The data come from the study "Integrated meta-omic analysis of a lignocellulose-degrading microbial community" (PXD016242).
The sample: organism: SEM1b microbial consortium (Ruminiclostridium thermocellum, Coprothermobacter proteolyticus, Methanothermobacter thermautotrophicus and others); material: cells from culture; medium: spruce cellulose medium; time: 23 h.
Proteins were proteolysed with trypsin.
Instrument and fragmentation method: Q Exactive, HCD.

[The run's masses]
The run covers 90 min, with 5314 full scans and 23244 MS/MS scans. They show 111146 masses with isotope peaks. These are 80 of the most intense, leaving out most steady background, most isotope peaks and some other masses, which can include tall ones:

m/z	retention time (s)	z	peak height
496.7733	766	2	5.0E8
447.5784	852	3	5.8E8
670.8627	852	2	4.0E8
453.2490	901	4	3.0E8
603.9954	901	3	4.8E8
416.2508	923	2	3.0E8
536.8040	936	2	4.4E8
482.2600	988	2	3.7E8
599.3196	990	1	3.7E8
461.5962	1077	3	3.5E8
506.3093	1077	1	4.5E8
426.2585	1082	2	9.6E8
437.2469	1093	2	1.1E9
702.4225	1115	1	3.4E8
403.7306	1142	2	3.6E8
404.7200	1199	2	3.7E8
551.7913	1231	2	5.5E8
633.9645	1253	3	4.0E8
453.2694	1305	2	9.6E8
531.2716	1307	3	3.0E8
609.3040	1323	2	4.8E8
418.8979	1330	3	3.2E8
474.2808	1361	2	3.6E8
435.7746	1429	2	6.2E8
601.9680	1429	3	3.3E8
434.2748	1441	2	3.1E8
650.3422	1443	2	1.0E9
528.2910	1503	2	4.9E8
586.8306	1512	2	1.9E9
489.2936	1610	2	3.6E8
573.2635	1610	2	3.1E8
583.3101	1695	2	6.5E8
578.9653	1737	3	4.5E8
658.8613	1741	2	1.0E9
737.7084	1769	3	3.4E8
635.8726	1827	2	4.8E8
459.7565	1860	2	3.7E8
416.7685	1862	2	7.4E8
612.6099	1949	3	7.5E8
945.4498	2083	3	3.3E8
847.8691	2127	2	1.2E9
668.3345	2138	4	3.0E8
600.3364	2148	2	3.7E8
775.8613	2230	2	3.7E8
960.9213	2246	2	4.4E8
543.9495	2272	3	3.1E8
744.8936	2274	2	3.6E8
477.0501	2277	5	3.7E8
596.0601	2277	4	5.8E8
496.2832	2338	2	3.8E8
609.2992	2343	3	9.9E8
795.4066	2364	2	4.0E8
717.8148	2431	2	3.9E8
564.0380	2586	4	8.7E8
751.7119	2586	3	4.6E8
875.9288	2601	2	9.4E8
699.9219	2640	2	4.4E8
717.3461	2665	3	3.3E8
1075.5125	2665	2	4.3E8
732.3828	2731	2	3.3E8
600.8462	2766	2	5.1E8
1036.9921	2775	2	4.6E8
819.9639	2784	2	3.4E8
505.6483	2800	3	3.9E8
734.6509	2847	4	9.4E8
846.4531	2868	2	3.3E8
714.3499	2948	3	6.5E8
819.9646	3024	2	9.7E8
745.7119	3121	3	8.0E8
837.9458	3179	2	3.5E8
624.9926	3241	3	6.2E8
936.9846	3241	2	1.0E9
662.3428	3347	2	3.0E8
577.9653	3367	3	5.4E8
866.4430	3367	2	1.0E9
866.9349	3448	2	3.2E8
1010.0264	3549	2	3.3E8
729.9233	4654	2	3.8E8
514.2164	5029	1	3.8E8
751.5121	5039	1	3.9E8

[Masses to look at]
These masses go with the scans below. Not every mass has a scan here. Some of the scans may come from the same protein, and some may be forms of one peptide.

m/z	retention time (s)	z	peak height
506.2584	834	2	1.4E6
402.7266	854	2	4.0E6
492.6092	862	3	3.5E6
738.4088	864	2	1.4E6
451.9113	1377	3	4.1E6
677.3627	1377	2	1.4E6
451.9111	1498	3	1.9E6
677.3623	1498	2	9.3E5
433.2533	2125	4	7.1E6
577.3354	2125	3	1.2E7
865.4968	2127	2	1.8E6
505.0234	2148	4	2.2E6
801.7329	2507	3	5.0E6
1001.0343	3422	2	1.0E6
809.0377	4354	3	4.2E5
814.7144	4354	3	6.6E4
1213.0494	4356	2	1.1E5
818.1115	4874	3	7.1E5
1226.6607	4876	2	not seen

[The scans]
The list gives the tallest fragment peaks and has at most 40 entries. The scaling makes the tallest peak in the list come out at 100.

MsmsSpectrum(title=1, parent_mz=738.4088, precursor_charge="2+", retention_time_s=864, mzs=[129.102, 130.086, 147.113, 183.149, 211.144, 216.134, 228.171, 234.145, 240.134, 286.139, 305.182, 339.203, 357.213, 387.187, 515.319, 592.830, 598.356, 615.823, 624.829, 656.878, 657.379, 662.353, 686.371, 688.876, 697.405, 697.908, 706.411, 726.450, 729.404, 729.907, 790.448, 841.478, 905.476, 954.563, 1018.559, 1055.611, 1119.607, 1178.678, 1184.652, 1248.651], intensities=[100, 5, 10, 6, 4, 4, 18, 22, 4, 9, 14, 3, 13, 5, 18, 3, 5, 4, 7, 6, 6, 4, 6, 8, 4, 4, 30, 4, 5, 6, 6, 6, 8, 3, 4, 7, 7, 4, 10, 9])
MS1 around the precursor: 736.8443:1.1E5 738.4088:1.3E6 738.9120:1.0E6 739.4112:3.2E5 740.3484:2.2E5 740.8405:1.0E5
Assignment: VKETLDKM[+15.9949]PLASK
Match probability: 99%
From: Putrescine aminotransferase (Putrescine--2-oxoglutaricacid transaminase) (PATase) (PAT) (COPRO5265_0652, B5Y8A4, Coprothermobacter proteolyticus)
Assigned peaks: y1 = 147.11; y2 = 234.15; y3 = 305.18; y5 = 515.32; y6 = 662.35; y7 = 790.45; y8 = 905.48; y9 = 1018.56; y10 = 1119.61; y11 = 1248.65; y11^2 = 624.83; y12^2 = 688.88; b2 = 228.17; b3 = 357.21; b6 = 686.37; y1-H2O = 129.10; y1-NH3 = 130.09; y2-H2O = 216.13; y6-CH4SO = 598.36; y7-CH4SO = 726.45; y8-CH4SO = 841.48; y9-CH4SO = 954.56; y10-CH4SO = 1055.61; y11-CH4SO = 1184.65; y11-CH4SO^2 = 592.83; y11-H2O^2 = 615.82; y12-CH4SO^2 = 656.88; b2-NH3 = 211.14; b3-H2O = 339.20; b11-CH4SO = 1178.68; parent-CH4SO^2 = 706.41; parent-H2O^2 = 729.40; y12-CH4SO^2 isotope = 657.38; parent-H2O^2 isotope = 729.91

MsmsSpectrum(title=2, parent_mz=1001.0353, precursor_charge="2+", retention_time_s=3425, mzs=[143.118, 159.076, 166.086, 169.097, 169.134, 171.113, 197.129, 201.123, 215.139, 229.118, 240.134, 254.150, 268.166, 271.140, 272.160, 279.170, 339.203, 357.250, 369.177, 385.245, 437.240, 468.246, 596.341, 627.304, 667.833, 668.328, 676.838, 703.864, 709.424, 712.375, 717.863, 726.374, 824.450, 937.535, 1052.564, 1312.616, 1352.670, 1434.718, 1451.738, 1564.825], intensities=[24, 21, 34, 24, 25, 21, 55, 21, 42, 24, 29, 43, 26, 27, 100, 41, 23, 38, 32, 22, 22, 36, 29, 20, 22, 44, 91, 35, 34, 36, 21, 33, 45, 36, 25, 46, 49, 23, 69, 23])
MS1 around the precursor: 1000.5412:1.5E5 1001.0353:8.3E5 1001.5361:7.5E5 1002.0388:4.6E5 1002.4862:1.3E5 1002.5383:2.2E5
Assignment: VPAAEKIDIDENGVITGLF
Match probability: 99%
From: Formate--tetrahydrofolate ligase (fhs, A3DI22, Acetivibrio thermocellus)
Assigned peaks: y1 = 166.09; y2 = 279.17; y4 = 437.24; b2 = 197.13; b3 = 268.17; b4 = 339.20; b5 = 468.25; b6 = 596.34; b7 = 709.42; b8 = 824.45; b9 = 937.54; b10 = 1052.56; b13 = 1352.67; b13^2 = 676.84; b14 = 1451.74; b14^2 = 726.37; b15 = 1564.83; b13-H2O^2 = 667.83; b13-NH3^2 = 668.33; b14-NH3 = 1434.72; b14-NH3^2 = 717.86; a2 = 169.13; internal-GL-CO = 143.12; internal-TG = 159.08; internal-PA = 169.10; internal-GL = 171.11; internal-ID-CO = 201.12; internal-IT = 215.14; internal-ID = 229.12; internal-PAA = 240.13; internal-ITG-H2O = 254.15; internal-NGV = 271.14; internal-ITG = 272.16; internal-PAAE = 369.18; internal-ITGL = 385.25

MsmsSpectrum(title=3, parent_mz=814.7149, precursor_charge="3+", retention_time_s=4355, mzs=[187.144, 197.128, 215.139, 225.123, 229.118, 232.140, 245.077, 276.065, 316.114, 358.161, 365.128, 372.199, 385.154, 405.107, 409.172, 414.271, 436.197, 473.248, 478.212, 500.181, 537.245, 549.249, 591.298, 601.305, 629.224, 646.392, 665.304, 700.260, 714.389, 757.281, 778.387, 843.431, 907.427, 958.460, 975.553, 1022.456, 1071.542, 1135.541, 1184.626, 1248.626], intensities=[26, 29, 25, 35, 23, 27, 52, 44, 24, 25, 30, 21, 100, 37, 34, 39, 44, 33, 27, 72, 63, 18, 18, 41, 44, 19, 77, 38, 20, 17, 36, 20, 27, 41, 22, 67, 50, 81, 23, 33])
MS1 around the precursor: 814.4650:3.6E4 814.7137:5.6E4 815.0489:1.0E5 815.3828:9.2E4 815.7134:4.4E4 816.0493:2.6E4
Assignment: QLC[+57.0215]DEAGC[+57.0215]FLILDEIQTGM[+15.9949]GR
Match probability: 90%
From: Putrescine aminotransferase (Putrescine--2-oxoglutaricacid transaminase) (PATase) (PAT) (COPRO5265_0652, B5Y8A4, Coprothermobacter proteolyticus)
Assigned peaks: y2 = 232.14; y4 = 436.20; y5 = 537.25; y6 = 665.30; y7 = 778.39; y8 = 907.43; y9 = 1022.46; y10 = 1135.54; y11 = 1248.63; y4-CH4SO = 372.20; y5-CH4SO = 473.25; y6-CH4SO = 601.31; y7-CH4SO = 714.39; y8-CH4SO = 843.43; y9-CH4SO = 958.46; y10-CH4SO = 1071.54; y11-CH4SO = 1184.63; b2-NH3 = 225.12; b3-NH3 = 385.15; b4-NH3 = 500.18; b5-NH3 = 629.22; b6-NH3 = 700.26; b7-NH3 = 757.28; internal-LD = 229.12; internal-DE = 245.08; internal-C[+57.0215]D = 276.07; internal-DEA = 316.11; internal-LDE = 358.16; internal-GC[+57.0215]F = 365.13; internal-C[+57.0215]DE = 405.11; internal-GC[+57.0215]FL = 478.21

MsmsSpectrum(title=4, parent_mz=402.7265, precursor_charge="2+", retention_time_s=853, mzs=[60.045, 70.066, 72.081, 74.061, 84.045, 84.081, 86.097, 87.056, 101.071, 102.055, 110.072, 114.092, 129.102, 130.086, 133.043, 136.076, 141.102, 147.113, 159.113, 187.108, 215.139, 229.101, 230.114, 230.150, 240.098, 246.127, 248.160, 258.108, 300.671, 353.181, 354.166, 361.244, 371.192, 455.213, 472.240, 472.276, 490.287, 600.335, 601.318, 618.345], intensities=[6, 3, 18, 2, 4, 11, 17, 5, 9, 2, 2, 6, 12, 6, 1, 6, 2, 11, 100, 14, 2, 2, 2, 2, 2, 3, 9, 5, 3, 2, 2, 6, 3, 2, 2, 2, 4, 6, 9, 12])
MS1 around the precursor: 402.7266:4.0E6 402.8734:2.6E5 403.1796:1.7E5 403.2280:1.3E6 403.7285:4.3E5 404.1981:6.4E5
Assignment: SINETIK
Match probability: 70%
From: Serine--tRNA ligase (serS, I4BVY8, Acetomicrobium mobile), if the peptide is right
Assigned peaks: y1 = 147.11; y3 = 361.24; y4 = 490.29; y1-H2O = 129.10; y1-NH3 = 130.09; y4-H2O = 472.28; a1 = 60.05; imm(T) = 74.06; imm(E-H2O) = 84.05; imm(K-NH3) = 84.08; imm(L/I) = 86.10; imm(N) = 87.06; imm(E) = 102.06

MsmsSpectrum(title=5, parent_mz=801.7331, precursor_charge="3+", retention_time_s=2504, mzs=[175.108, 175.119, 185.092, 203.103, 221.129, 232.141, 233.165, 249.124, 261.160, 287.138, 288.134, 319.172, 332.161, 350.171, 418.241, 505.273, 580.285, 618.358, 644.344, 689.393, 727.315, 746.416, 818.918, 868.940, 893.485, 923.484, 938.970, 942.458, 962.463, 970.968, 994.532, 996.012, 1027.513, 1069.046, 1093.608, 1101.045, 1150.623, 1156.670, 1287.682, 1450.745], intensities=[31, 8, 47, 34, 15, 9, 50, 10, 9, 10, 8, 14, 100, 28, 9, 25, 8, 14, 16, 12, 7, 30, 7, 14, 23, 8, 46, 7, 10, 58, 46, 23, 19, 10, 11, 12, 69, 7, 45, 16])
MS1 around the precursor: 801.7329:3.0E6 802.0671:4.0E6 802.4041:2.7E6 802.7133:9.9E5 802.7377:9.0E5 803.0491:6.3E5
Assignment: TNFIGMTNAYHGVTFGALSVSGR isolated at M+3
Match probability: 55%
Alternative assignments: TN[+0.9840]FIGMTNAYHGVTFGALSVSGR isolated at M+2 - 40%
The 1 Da shift has two readings: isotope or deamidation.
From: Putrescine aminotransferase (Putrescine--2-oxoglutaricacid transaminase) (PATase) (PAT) (COPRO5265_0652, B5Y8A4, Coprothermobacter proteolyticus)
Assigned peaks (best match): y1 = 175.12; y2 = 232.14; y3 = 319.17; y4 = 418.24; y5 = 505.27; y6 = 618.36; y7 = 689.39; y8 = 746.42; y9 = 893.49; y10 = 994.53; y11 = 1093.61; y12 = 1150.62; y13 = 1287.68; y13^2 = 644.34; y14 = 1450.75; y17^2 = 868.94; internal-TNA = 287.14

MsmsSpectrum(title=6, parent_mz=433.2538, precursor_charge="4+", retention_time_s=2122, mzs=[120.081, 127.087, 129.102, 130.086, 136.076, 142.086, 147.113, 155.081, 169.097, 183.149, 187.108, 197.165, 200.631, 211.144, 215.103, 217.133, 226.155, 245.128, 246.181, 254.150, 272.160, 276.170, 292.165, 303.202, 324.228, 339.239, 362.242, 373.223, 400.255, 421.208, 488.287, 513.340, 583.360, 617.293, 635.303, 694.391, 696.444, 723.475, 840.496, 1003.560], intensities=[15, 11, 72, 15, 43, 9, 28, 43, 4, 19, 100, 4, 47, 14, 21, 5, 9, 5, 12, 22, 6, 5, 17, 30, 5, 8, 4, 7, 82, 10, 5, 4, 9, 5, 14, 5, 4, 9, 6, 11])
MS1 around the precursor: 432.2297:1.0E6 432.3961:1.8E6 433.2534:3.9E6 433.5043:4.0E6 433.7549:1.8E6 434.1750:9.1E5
Assignment: DVYKEPFKPLLPGVK
Match probability: 99%
From: Putrescine aminotransferase (Putrescine--2-oxoglutaricacid transaminase) (PATase) (PAT) (COPRO5265_0652, B5Y8A4, Coprothermobacter proteolyticus)
Assigned peaks: y1 = 147.11; y2 = 246.18; y3 = 303.20; y4 = 400.26; y4^2 = 200.63; y5 = 513.34; y7 = 723.48; y7^2 = 362.24; b2 = 215.10; b5 = 635.30; y1-H2O = 129.10; y1-NH3 = 130.09; b5-H2O = 617.29; a2 = 187.11; internal-PG-CO = 127.09; internal-PG = 155.08; internal-PL-CO = 183.15; internal-PL = 211.14; internal-PF-CO = 217.13; internal-KP = 226.16; internal-PF = 245.13; internal-PGV = 254.15; internal-FK = 276.17; internal-YK = 292.17; internal-PLL = 324.23; internal-KPL = 339.24; internal-PFK = 373.22; internal-YKE = 421.21; internal-PFKPL = 583.36; internal-PFKPLL = 696.44; imm(F) = 120.08; imm(Y) = 136.08

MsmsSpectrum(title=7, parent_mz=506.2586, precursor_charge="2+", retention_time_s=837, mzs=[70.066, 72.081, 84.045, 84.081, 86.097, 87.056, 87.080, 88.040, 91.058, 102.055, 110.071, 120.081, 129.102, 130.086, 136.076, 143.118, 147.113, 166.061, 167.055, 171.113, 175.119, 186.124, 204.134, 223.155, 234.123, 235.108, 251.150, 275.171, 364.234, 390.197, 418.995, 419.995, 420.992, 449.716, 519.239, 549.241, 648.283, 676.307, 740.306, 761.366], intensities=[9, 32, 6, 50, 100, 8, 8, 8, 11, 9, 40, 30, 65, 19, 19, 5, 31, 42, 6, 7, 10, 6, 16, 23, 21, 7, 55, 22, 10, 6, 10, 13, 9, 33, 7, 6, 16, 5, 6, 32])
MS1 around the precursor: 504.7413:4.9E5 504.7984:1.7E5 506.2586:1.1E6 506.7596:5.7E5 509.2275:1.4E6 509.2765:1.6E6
Assignment: IHIEEDAGK
Match probability: 90%
Alternative assignments: LHLEEDAGK - 5%
Mass alone cannot separate the I and L versions.
From: Aspartyl/glutamyl-tRNA(Asn/Gln) amidotransferase subunit B (gatB, A3DE84, Acetivibrio thermocellus)
Assigned peaks (best match): y1 = 147.11; y2 = 204.13; y3 = 275.17; y4 = 390.20; y5 = 519.24; y6 = 648.28; y7 = 761.37; y8^2 = 449.72; b2 = 251.15; b3 = 364.23; y1-H2O = 129.10; y1-NH3 = 130.09; y2-H2O = 186.12; a2 = 223.16; imm(E-H2O) = 84.05; imm(K-NH3) = 84.08; imm(L/I) = 86.10; imm(D) = 88.04; imm(E) = 102.06; imm(H) = 110.07

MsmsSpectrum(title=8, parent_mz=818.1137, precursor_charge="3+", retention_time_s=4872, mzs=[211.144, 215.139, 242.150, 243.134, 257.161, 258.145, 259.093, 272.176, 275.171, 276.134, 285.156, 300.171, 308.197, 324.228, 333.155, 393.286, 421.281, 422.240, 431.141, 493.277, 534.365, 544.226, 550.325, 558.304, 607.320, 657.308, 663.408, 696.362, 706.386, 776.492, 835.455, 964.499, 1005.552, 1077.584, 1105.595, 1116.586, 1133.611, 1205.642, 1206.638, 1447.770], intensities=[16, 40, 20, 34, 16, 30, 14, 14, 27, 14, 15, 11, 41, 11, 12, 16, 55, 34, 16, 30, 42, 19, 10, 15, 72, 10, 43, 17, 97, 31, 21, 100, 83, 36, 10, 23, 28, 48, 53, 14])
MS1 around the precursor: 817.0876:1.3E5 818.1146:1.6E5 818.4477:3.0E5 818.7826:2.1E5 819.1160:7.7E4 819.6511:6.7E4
Assignment: IEPPLIIGDEEIQWLVNAFQK
Match probability: 99%
From: Putrescine aminotransferase (Putrescine--2-oxoglutaricacid transaminase) (PATase) (PAT) (COPRO5265_0652, B5Y8A4, Coprothermobacter proteolyticus)
Assigned peaks: y2 = 275.17; y3 = 422.24; y4 = 493.28; y5 = 607.32; y6 = 706.39; y8 = 1005.55; y9 = 1133.61; y19^2 = 1105.60; b2 = 243.13; b5 = 550.33; b6 = 663.41; b7 = 776.49; b10 = 1077.58; b13 = 1447.77; y2-H2O = 257.16; y2-NH3 = 258.15; y9-NH3 = 1116.59; a2 = 215.14; internal-PL = 211.14; internal-IQ = 242.15; internal-EE = 259.09; internal-WL-CO = 272.18; internal-FQ = 276.13; internal-VNA = 285.16; internal-WL = 300.17; internal-PPL = 308.20; internal-PLI = 324.23; internal-NAF = 333.16; internal-PPLI = 421.28; internal-GDEE = 431.14; internal-PPLII = 534.37

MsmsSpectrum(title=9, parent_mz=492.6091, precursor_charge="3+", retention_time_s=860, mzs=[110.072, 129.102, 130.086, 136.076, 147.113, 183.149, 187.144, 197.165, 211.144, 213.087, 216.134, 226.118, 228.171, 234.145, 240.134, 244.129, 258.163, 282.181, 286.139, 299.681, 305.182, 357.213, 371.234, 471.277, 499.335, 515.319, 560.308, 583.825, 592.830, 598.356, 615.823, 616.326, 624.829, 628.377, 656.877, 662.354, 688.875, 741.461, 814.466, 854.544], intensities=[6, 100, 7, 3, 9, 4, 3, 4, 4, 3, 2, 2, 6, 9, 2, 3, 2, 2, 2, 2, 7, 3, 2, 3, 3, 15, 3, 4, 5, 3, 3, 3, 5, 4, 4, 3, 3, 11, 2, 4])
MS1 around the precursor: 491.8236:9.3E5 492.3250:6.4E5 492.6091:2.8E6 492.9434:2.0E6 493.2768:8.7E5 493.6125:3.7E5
Same neutral mass as scan 1, at another charge and at about the same time. The peaks in common include scan 1's b3, y1, y2, y3, y5, y6, y11^2 and y12^2.
Assignment: VKETLDKM[+15.9949]PLASK
Match probability: 99%
From: Putrescine aminotransferase (Putrescine--2-oxoglutaricacid transaminase) (PATase) (PAT) (COPRO5265_0652, B5Y8A4, Coprothermobacter proteolyticus)
Assigned peaks: y1 = 147.11; y2 = 234.15; y3 = 305.18; y5 = 515.32; y5^2 = 258.16; y6 = 662.35; y10^2 = 560.31; y11^2 = 624.83; y12^2 = 688.88; b2 = 228.17; b3 = 357.21; b7 = 814.47; y1-H2O = 129.10; y1-NH3 = 130.09; y2-H2O = 216.13; y6-CH4SO = 598.36; y11-CH4SO^2 = 592.83; y11-H2O^2 = 615.82; y12-CH4SO^2 = 656.88; b2-NH3 = 211.14; parent-CH4SO^3 = 471.28; internal-PLA = 282.18; y11-H2O^2 isotope = 616.33

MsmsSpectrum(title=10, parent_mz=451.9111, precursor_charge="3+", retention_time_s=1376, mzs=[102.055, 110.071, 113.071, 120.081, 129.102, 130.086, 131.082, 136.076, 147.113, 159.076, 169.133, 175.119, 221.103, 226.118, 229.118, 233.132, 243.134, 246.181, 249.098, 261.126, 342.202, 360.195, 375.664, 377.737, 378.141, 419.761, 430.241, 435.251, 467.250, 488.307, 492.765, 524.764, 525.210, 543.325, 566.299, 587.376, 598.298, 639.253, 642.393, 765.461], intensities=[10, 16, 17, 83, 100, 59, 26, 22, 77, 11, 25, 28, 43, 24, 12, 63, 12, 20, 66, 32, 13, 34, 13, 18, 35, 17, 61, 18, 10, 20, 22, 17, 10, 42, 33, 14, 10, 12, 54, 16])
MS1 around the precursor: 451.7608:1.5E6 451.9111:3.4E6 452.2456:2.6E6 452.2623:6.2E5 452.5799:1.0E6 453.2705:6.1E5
Assignment: [-17.0265]-QHQFDKVELVK
Match probability: 99%
From: Serine--tRNA ligase (serS, I4BVY8, Acetomicrobium mobile)
Assigned peaks: y1 = 147.11; y2 = 246.18; y4 = 488.31; y5 = 587.38; b2 = 249.10; b5 = 639.25; y1-H2O = 129.10; y1-NH3 = 130.09; b6-NH3^2 = 375.66; a2 = 221.10; internal-VEL = 342.20; imm(E) = 102.06; imm(H) = 110.07; imm(F) = 120.08
Further peaks fit a co-eluting peptide: M[+15.9949]LVIPASR (2+, m/z 451.76): y1 = 175.12; b2 = 261.13; b3 = 360.20; y4 = 430.24; y5 = 543.33; y6 = 642.39

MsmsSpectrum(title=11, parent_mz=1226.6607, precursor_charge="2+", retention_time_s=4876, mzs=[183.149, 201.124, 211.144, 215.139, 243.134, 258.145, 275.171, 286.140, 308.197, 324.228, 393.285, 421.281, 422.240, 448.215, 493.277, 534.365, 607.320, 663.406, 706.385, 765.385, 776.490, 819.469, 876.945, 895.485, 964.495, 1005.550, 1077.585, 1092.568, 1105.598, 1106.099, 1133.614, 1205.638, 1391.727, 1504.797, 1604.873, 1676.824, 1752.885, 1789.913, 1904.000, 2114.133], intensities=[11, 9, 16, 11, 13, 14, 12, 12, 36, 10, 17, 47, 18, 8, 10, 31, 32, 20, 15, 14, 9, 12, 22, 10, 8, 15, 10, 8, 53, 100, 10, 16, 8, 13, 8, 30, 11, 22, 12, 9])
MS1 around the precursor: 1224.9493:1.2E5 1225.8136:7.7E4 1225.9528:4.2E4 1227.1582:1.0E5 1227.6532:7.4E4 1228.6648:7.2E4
The same neutral mass as scan 8, in a different charge state and at about the same time. Shared peaks include scan 8's y2, y3, y4, y5, y6, y8, y9 and y19^2.
Assignment: IEPPLIIGDEEIQWLVNAFQK
Match probability: 99%
From: Putrescine aminotransferase (Putrescine--2-oxoglutaricacid transaminase) (PATase) (PAT) (COPRO5265_0652, B5Y8A4, Coprothermobacter proteolyticus)
Assigned peaks: y2 = 275.17; y3 = 422.24; y4 = 493.28; y5 = 607.32; y6 = 706.39; y7 = 819.47; y8 = 1005.55; y9 = 1133.61; y14 = 1676.82; y15 = 1789.91; y19^2 = 1105.60; b2 = 243.13; b6 = 663.41; b7 = 776.49; b10 = 1077.59; y2-NH3 = 258.15; a2 = 215.14; internal-PL-CO = 183.15; internal-PL = 211.14; internal-IGD = 286.14; internal-PPL = 308.20; internal-PLI = 324.23; internal-PPLI = 421.28; internal-PPLII = 534.37; y19^2 isotope = 1106.10

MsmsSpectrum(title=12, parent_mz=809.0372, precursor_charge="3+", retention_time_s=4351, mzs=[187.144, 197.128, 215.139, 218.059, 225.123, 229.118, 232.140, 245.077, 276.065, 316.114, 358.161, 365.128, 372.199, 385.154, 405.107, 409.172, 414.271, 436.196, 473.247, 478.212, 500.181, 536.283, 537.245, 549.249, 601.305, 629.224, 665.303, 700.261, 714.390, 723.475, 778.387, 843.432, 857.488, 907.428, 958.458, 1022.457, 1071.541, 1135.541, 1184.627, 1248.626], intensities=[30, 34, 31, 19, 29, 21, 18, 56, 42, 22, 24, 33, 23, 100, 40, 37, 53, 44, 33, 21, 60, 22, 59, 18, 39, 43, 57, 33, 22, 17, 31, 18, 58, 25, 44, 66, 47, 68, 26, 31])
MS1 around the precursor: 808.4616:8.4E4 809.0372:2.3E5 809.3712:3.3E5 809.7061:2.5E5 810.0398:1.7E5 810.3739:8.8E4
Relative to scan 3, the neutral mass is about 17.03 Da lighter. Recurring here: scan 3's y4, y5, y6, y7, y8, y9, y10 and y11.
Assignment: [-17.0265]-QLC[+57.0215]DEAGC[+57.0215]FLILDEIQTGM[+15.9949]GR
Match probability: 99%
From: Putrescine aminotransferase (Putrescine--2-oxoglutaricacid transaminase) (PATase) (PAT) (COPRO5265_0652, B5Y8A4, Coprothermobacter proteolyticus)
Assigned peaks: y2 = 232.14; y4 = 436.20; y5 = 537.25; y6 = 665.30; y7 = 778.39; y8 = 907.43; y9 = 1022.46; y10 = 1135.54; y11 = 1248.63; b2 = 225.12; b3 = 385.15; b4 = 500.18; b5 = 629.22; b6 = 700.26; y4-CH4SO = 372.20; y5-CH4SO = 473.25; y6-CH4SO = 601.31; y7-CH4SO = 714.39; y8-CH4SO = 843.43; y9-CH4SO = 958.46; y10-CH4SO = 1071.54; y11-CH4SO = 1184.63; a2 = 197.13; internal-GC[+57.0215] = 218.06; internal-LD = 229.12; internal-DE = 245.08; internal-C[+57.0215]D = 276.07; internal-DEA = 316.11; internal-LDE = 358.16; internal-GC[+57.0215]F = 365.13; internal-C[+57.0215]DE = 405.11; internal-GC[+57.0215]FL = 478.21

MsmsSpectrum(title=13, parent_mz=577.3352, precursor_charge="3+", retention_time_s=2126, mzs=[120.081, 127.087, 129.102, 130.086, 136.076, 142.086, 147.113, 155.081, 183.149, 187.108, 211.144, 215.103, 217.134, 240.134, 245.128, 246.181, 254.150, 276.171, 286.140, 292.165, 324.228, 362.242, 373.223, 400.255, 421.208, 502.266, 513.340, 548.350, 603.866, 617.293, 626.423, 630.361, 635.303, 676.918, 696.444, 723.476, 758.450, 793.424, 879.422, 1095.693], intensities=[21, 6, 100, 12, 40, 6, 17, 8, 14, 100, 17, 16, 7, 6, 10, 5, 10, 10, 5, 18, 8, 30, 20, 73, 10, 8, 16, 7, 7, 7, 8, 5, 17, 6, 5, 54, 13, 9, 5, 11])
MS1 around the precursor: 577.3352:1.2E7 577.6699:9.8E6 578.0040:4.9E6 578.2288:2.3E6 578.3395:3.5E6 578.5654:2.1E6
The same neutral mass as scan 6, in a different charge state and at about the same time. Shared peaks include scan 6's b2, b5, y1, y2, y4, y5, y7 and y7^2.
Assignment: DVYKEPFKPLLPGVK
Match probability: 99%
From: Putrescine aminotransferase (Putrescine--2-oxoglutaricacid transaminase) (PATase) (PAT) (COPRO5265_0652, B5Y8A4, Coprothermobacter proteolyticus)
Assigned peaks: y1 = 147.11; y2 = 246.18; y4 = 400.26; y5 = 513.34; y6 = 626.42; y7 = 723.48; y7^2 = 362.24; y10 = 1095.69; y10^2 = 548.35; y12^2 = 676.92; y13^2 = 758.45; b2 = 215.10; b5 = 635.30; b7 = 879.42; y1-H2O = 129.10; y1-NH3 = 130.09; y11-H2O^2 = 603.87; b5-H2O = 617.29; a2 = 187.11; internal-PG-CO = 127.09; internal-PG = 155.08; internal-PL-CO = 183.15; internal-PL = 211.14; internal-PF-CO = 217.13; internal-PF = 245.13; internal-PGV = 254.15; internal-FK = 276.17; internal-YK = 292.17; internal-PLL = 324.23; internal-PFK = 373.22; internal-YKE = 421.21; internal-KEPF = 502.27; internal-PFKPLL = 696.44; imm(F) = 120.08; imm(Y) = 136.08

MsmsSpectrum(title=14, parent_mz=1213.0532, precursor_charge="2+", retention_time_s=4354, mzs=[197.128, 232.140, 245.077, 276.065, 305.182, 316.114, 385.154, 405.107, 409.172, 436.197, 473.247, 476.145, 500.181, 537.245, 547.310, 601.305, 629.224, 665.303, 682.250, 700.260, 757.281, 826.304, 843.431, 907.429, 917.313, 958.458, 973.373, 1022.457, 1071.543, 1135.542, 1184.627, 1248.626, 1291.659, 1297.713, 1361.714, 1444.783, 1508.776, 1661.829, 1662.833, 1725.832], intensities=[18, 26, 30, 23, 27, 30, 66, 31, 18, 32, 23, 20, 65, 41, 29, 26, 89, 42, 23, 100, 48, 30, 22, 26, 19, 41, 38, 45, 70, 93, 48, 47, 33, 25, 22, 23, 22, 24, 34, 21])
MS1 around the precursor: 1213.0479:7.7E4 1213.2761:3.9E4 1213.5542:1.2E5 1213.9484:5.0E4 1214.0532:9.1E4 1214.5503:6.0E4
The same neutral mass as scan 12, in a different charge state and at about the same time. Recurring here: scan 12's y2, y4, y5, y6, y8, y9, y10 and y11.
Assignment: [-17.0265]-QLC[+57.0215]DEAGC[+57.0215]FLILDEIQTGM[+15.9949]GR
Match probability: 99%
From: Putrescine aminotransferase (Putrescine--2-oxoglutaricacid transaminase) (PATase) (PAT) (COPRO5265_0652, B5Y8A4, Coprothermobacter proteolyticus)
Assigned peaks: y2 = 232.14; y4 = 436.20; y5 = 537.25; y6 = 665.30; y8 = 907.43; y9 = 1022.46; y10 = 1135.54; y11 = 1248.63; y12 = 1361.71; y13 = 1508.78; y15 = 1725.83; b3 = 385.15; b4 = 500.18; b5 = 629.22; b6 = 700.26; b7 = 757.28; b8 = 917.31; y5-CH4SO = 473.25; y6-CH4SO = 601.31; y8-CH4SO = 843.43; y9-CH4SO = 958.46; y10-CH4SO = 1071.54; y11-CH4SO = 1184.63; y12-CH4SO = 1297.71; y13-CH4SO = 1444.78; y15-CH4SO = 1661.83; b6-H2O = 682.25; a2 = 197.13; internal-DE = 245.08; internal-C[+57.0215]D = 276.07; internal-DEA = 316.11; internal-C[+57.0215]DE = 405.11; internal-C[+57.0215]DEA = 476.15; y15-CH4SO isotope = 1662.83

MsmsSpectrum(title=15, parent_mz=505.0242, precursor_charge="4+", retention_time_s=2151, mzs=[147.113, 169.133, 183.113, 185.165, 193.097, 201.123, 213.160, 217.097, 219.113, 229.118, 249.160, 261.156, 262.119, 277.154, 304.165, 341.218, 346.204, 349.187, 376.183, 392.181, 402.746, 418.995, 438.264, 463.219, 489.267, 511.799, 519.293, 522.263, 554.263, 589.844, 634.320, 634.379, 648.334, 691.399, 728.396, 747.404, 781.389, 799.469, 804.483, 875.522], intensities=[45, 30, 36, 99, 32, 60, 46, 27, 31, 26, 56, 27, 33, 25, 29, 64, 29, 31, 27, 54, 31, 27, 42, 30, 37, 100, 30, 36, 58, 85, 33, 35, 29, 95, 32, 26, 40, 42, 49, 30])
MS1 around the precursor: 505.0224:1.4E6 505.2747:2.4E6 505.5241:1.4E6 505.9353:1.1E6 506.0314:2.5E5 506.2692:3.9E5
Assignment: none found

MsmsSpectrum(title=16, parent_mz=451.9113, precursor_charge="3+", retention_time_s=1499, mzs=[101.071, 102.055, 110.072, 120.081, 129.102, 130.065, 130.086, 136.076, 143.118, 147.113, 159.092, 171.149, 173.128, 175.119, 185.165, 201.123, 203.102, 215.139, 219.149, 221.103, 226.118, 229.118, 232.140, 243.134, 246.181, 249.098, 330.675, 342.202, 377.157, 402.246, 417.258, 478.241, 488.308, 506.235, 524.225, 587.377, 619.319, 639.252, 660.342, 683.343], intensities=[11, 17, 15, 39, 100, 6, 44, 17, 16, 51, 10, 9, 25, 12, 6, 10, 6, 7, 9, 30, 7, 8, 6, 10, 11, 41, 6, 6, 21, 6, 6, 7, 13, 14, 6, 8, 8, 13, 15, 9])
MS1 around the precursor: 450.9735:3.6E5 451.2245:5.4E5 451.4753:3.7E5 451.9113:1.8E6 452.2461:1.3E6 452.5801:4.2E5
Same precursor as scan 10, but 2 min later. The peaks in common include that scan's b2, b5, y1, y2, y4 and y5.
Assignment: [-17.0265]-QHQFDKVELVK
Match probability: 99%
From: Serine--tRNA ligase (serS, I4BVY8, Acetomicrobium mobile)
Assigned peaks: y1 = 147.11; y2 = 246.18; y4 = 488.31; y5 = 587.38; b2 = 249.10; b3 = 377.16; b4 = 524.23; b5 = 639.25; y1-H2O = 129.10; y1-NH3 = 130.09; a2 = 221.10; internal-VE-CO = 201.12; internal-EL-CO = 215.14; internal-VE = 229.12; internal-EL = 243.13; internal-VEL = 342.20; imm(Q) = 101.07; imm(E) = 102.06; imm(H) = 110.07; imm(F) = 120.08

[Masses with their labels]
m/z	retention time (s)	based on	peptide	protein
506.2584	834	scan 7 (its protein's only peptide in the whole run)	IHIEEDAGK	gatB (rests on one peptide)
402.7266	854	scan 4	SINETIK (uncertain)	serS, if the peptide is right
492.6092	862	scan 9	VKETLDKM[+15.9949]PLASK	Putrescine aminotransferase (Putrescine--2-oxoglutaricacid transaminase) (PATase) (PAT) (B5Y8A4)
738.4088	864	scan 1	VKETLDKM[+15.9949]PLASK	Putrescine aminotransferase (Putrescine--2-oxoglutaricacid transaminase) (PATase) (PAT) (B5Y8A4)
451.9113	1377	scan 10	[-17.0265]-QHQFDKVELVK	serS
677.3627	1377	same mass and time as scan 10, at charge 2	[-17.0265]-QHQFDKVELVK	serS
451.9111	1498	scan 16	[-17.0265]-QHQFDKVELVK	serS
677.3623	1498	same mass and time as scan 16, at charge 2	[-17.0265]-QHQFDKVELVK	serS
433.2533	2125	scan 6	DVYKEPFKPLLPGVK	Putrescine aminotransferase (Putrescine--2-oxoglutaricacid transaminase) (PATase) (PAT) (B5Y8A4)
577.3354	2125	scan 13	DVYKEPFKPLLPGVK	Putrescine aminotransferase (Putrescine--2-oxoglutaricacid transaminase) (PATase) (PAT) (B5Y8A4)
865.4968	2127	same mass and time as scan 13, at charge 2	DVYKEPFKPLLPGVK	Putrescine aminotransferase (Putrescine--2-oxoglutaricacid transaminase) (PATase) (PAT) (B5Y8A4)
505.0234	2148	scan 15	not assigned	-
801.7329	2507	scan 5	TNFIGMTNAYHGVTFGALSVSGR isolated at M+3 (uncertain)	Putrescine aminotransferase (Putrescine--2-oxoglutaricacid transaminase) (PATase) (PAT) (B5Y8A4)
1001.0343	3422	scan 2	VPAAEKIDIDENGVITGLF	fhs
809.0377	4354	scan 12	[-17.0265]-QLC[+57.0215]DEAGC[+57.0215]FLILDEIQTGM[+15.9949]GR	Putrescine aminotransferase (Putrescine--2-oxoglutaricacid transaminase) (PATase) (PAT) (B5Y8A4)
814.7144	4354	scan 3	QLC[+57.0215]DEAGC[+57.0215]FLILDEIQTGM[+15.9949]GR	Putrescine aminotransferase (Putrescine--2-oxoglutaricacid transaminase) (PATase) (PAT) (B5Y8A4)
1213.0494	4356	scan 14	[-17.0265]-QLC[+57.0215]DEAGC[+57.0215]FLILDEIQTGM[+15.9949]GR	Putrescine aminotransferase (Putrescine--2-oxoglutaricacid transaminase) (PATase) (PAT) (B5Y8A4)
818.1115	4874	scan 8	IEPPLIIGDEEIQWLVNAFQK	Putrescine aminotransferase (Putrescine--2-oxoglutaricacid transaminase) (PATase) (PAT) (B5Y8A4)
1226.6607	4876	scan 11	IEPPLIIGDEEIQWLVNAFQK	Putrescine aminotransferase (Putrescine--2-oxoglutaricacid transaminase) (PATase) (PAT) (B5Y8A4)

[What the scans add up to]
- Scans 1, 3, 5, 6, 8, 9, 11, 12, 13 and 14: 5 peptides of Putrescine aminotransferase (Putrescine--2-oxoglutaricacid transaminase) (PATase) (PAT) (COPRO5265_0652, B5Y8A4, Coprothermobacter proteolyticus). These scans cover residues 70-82, 129-166, 211-231 and 379-399 of its 413 residues.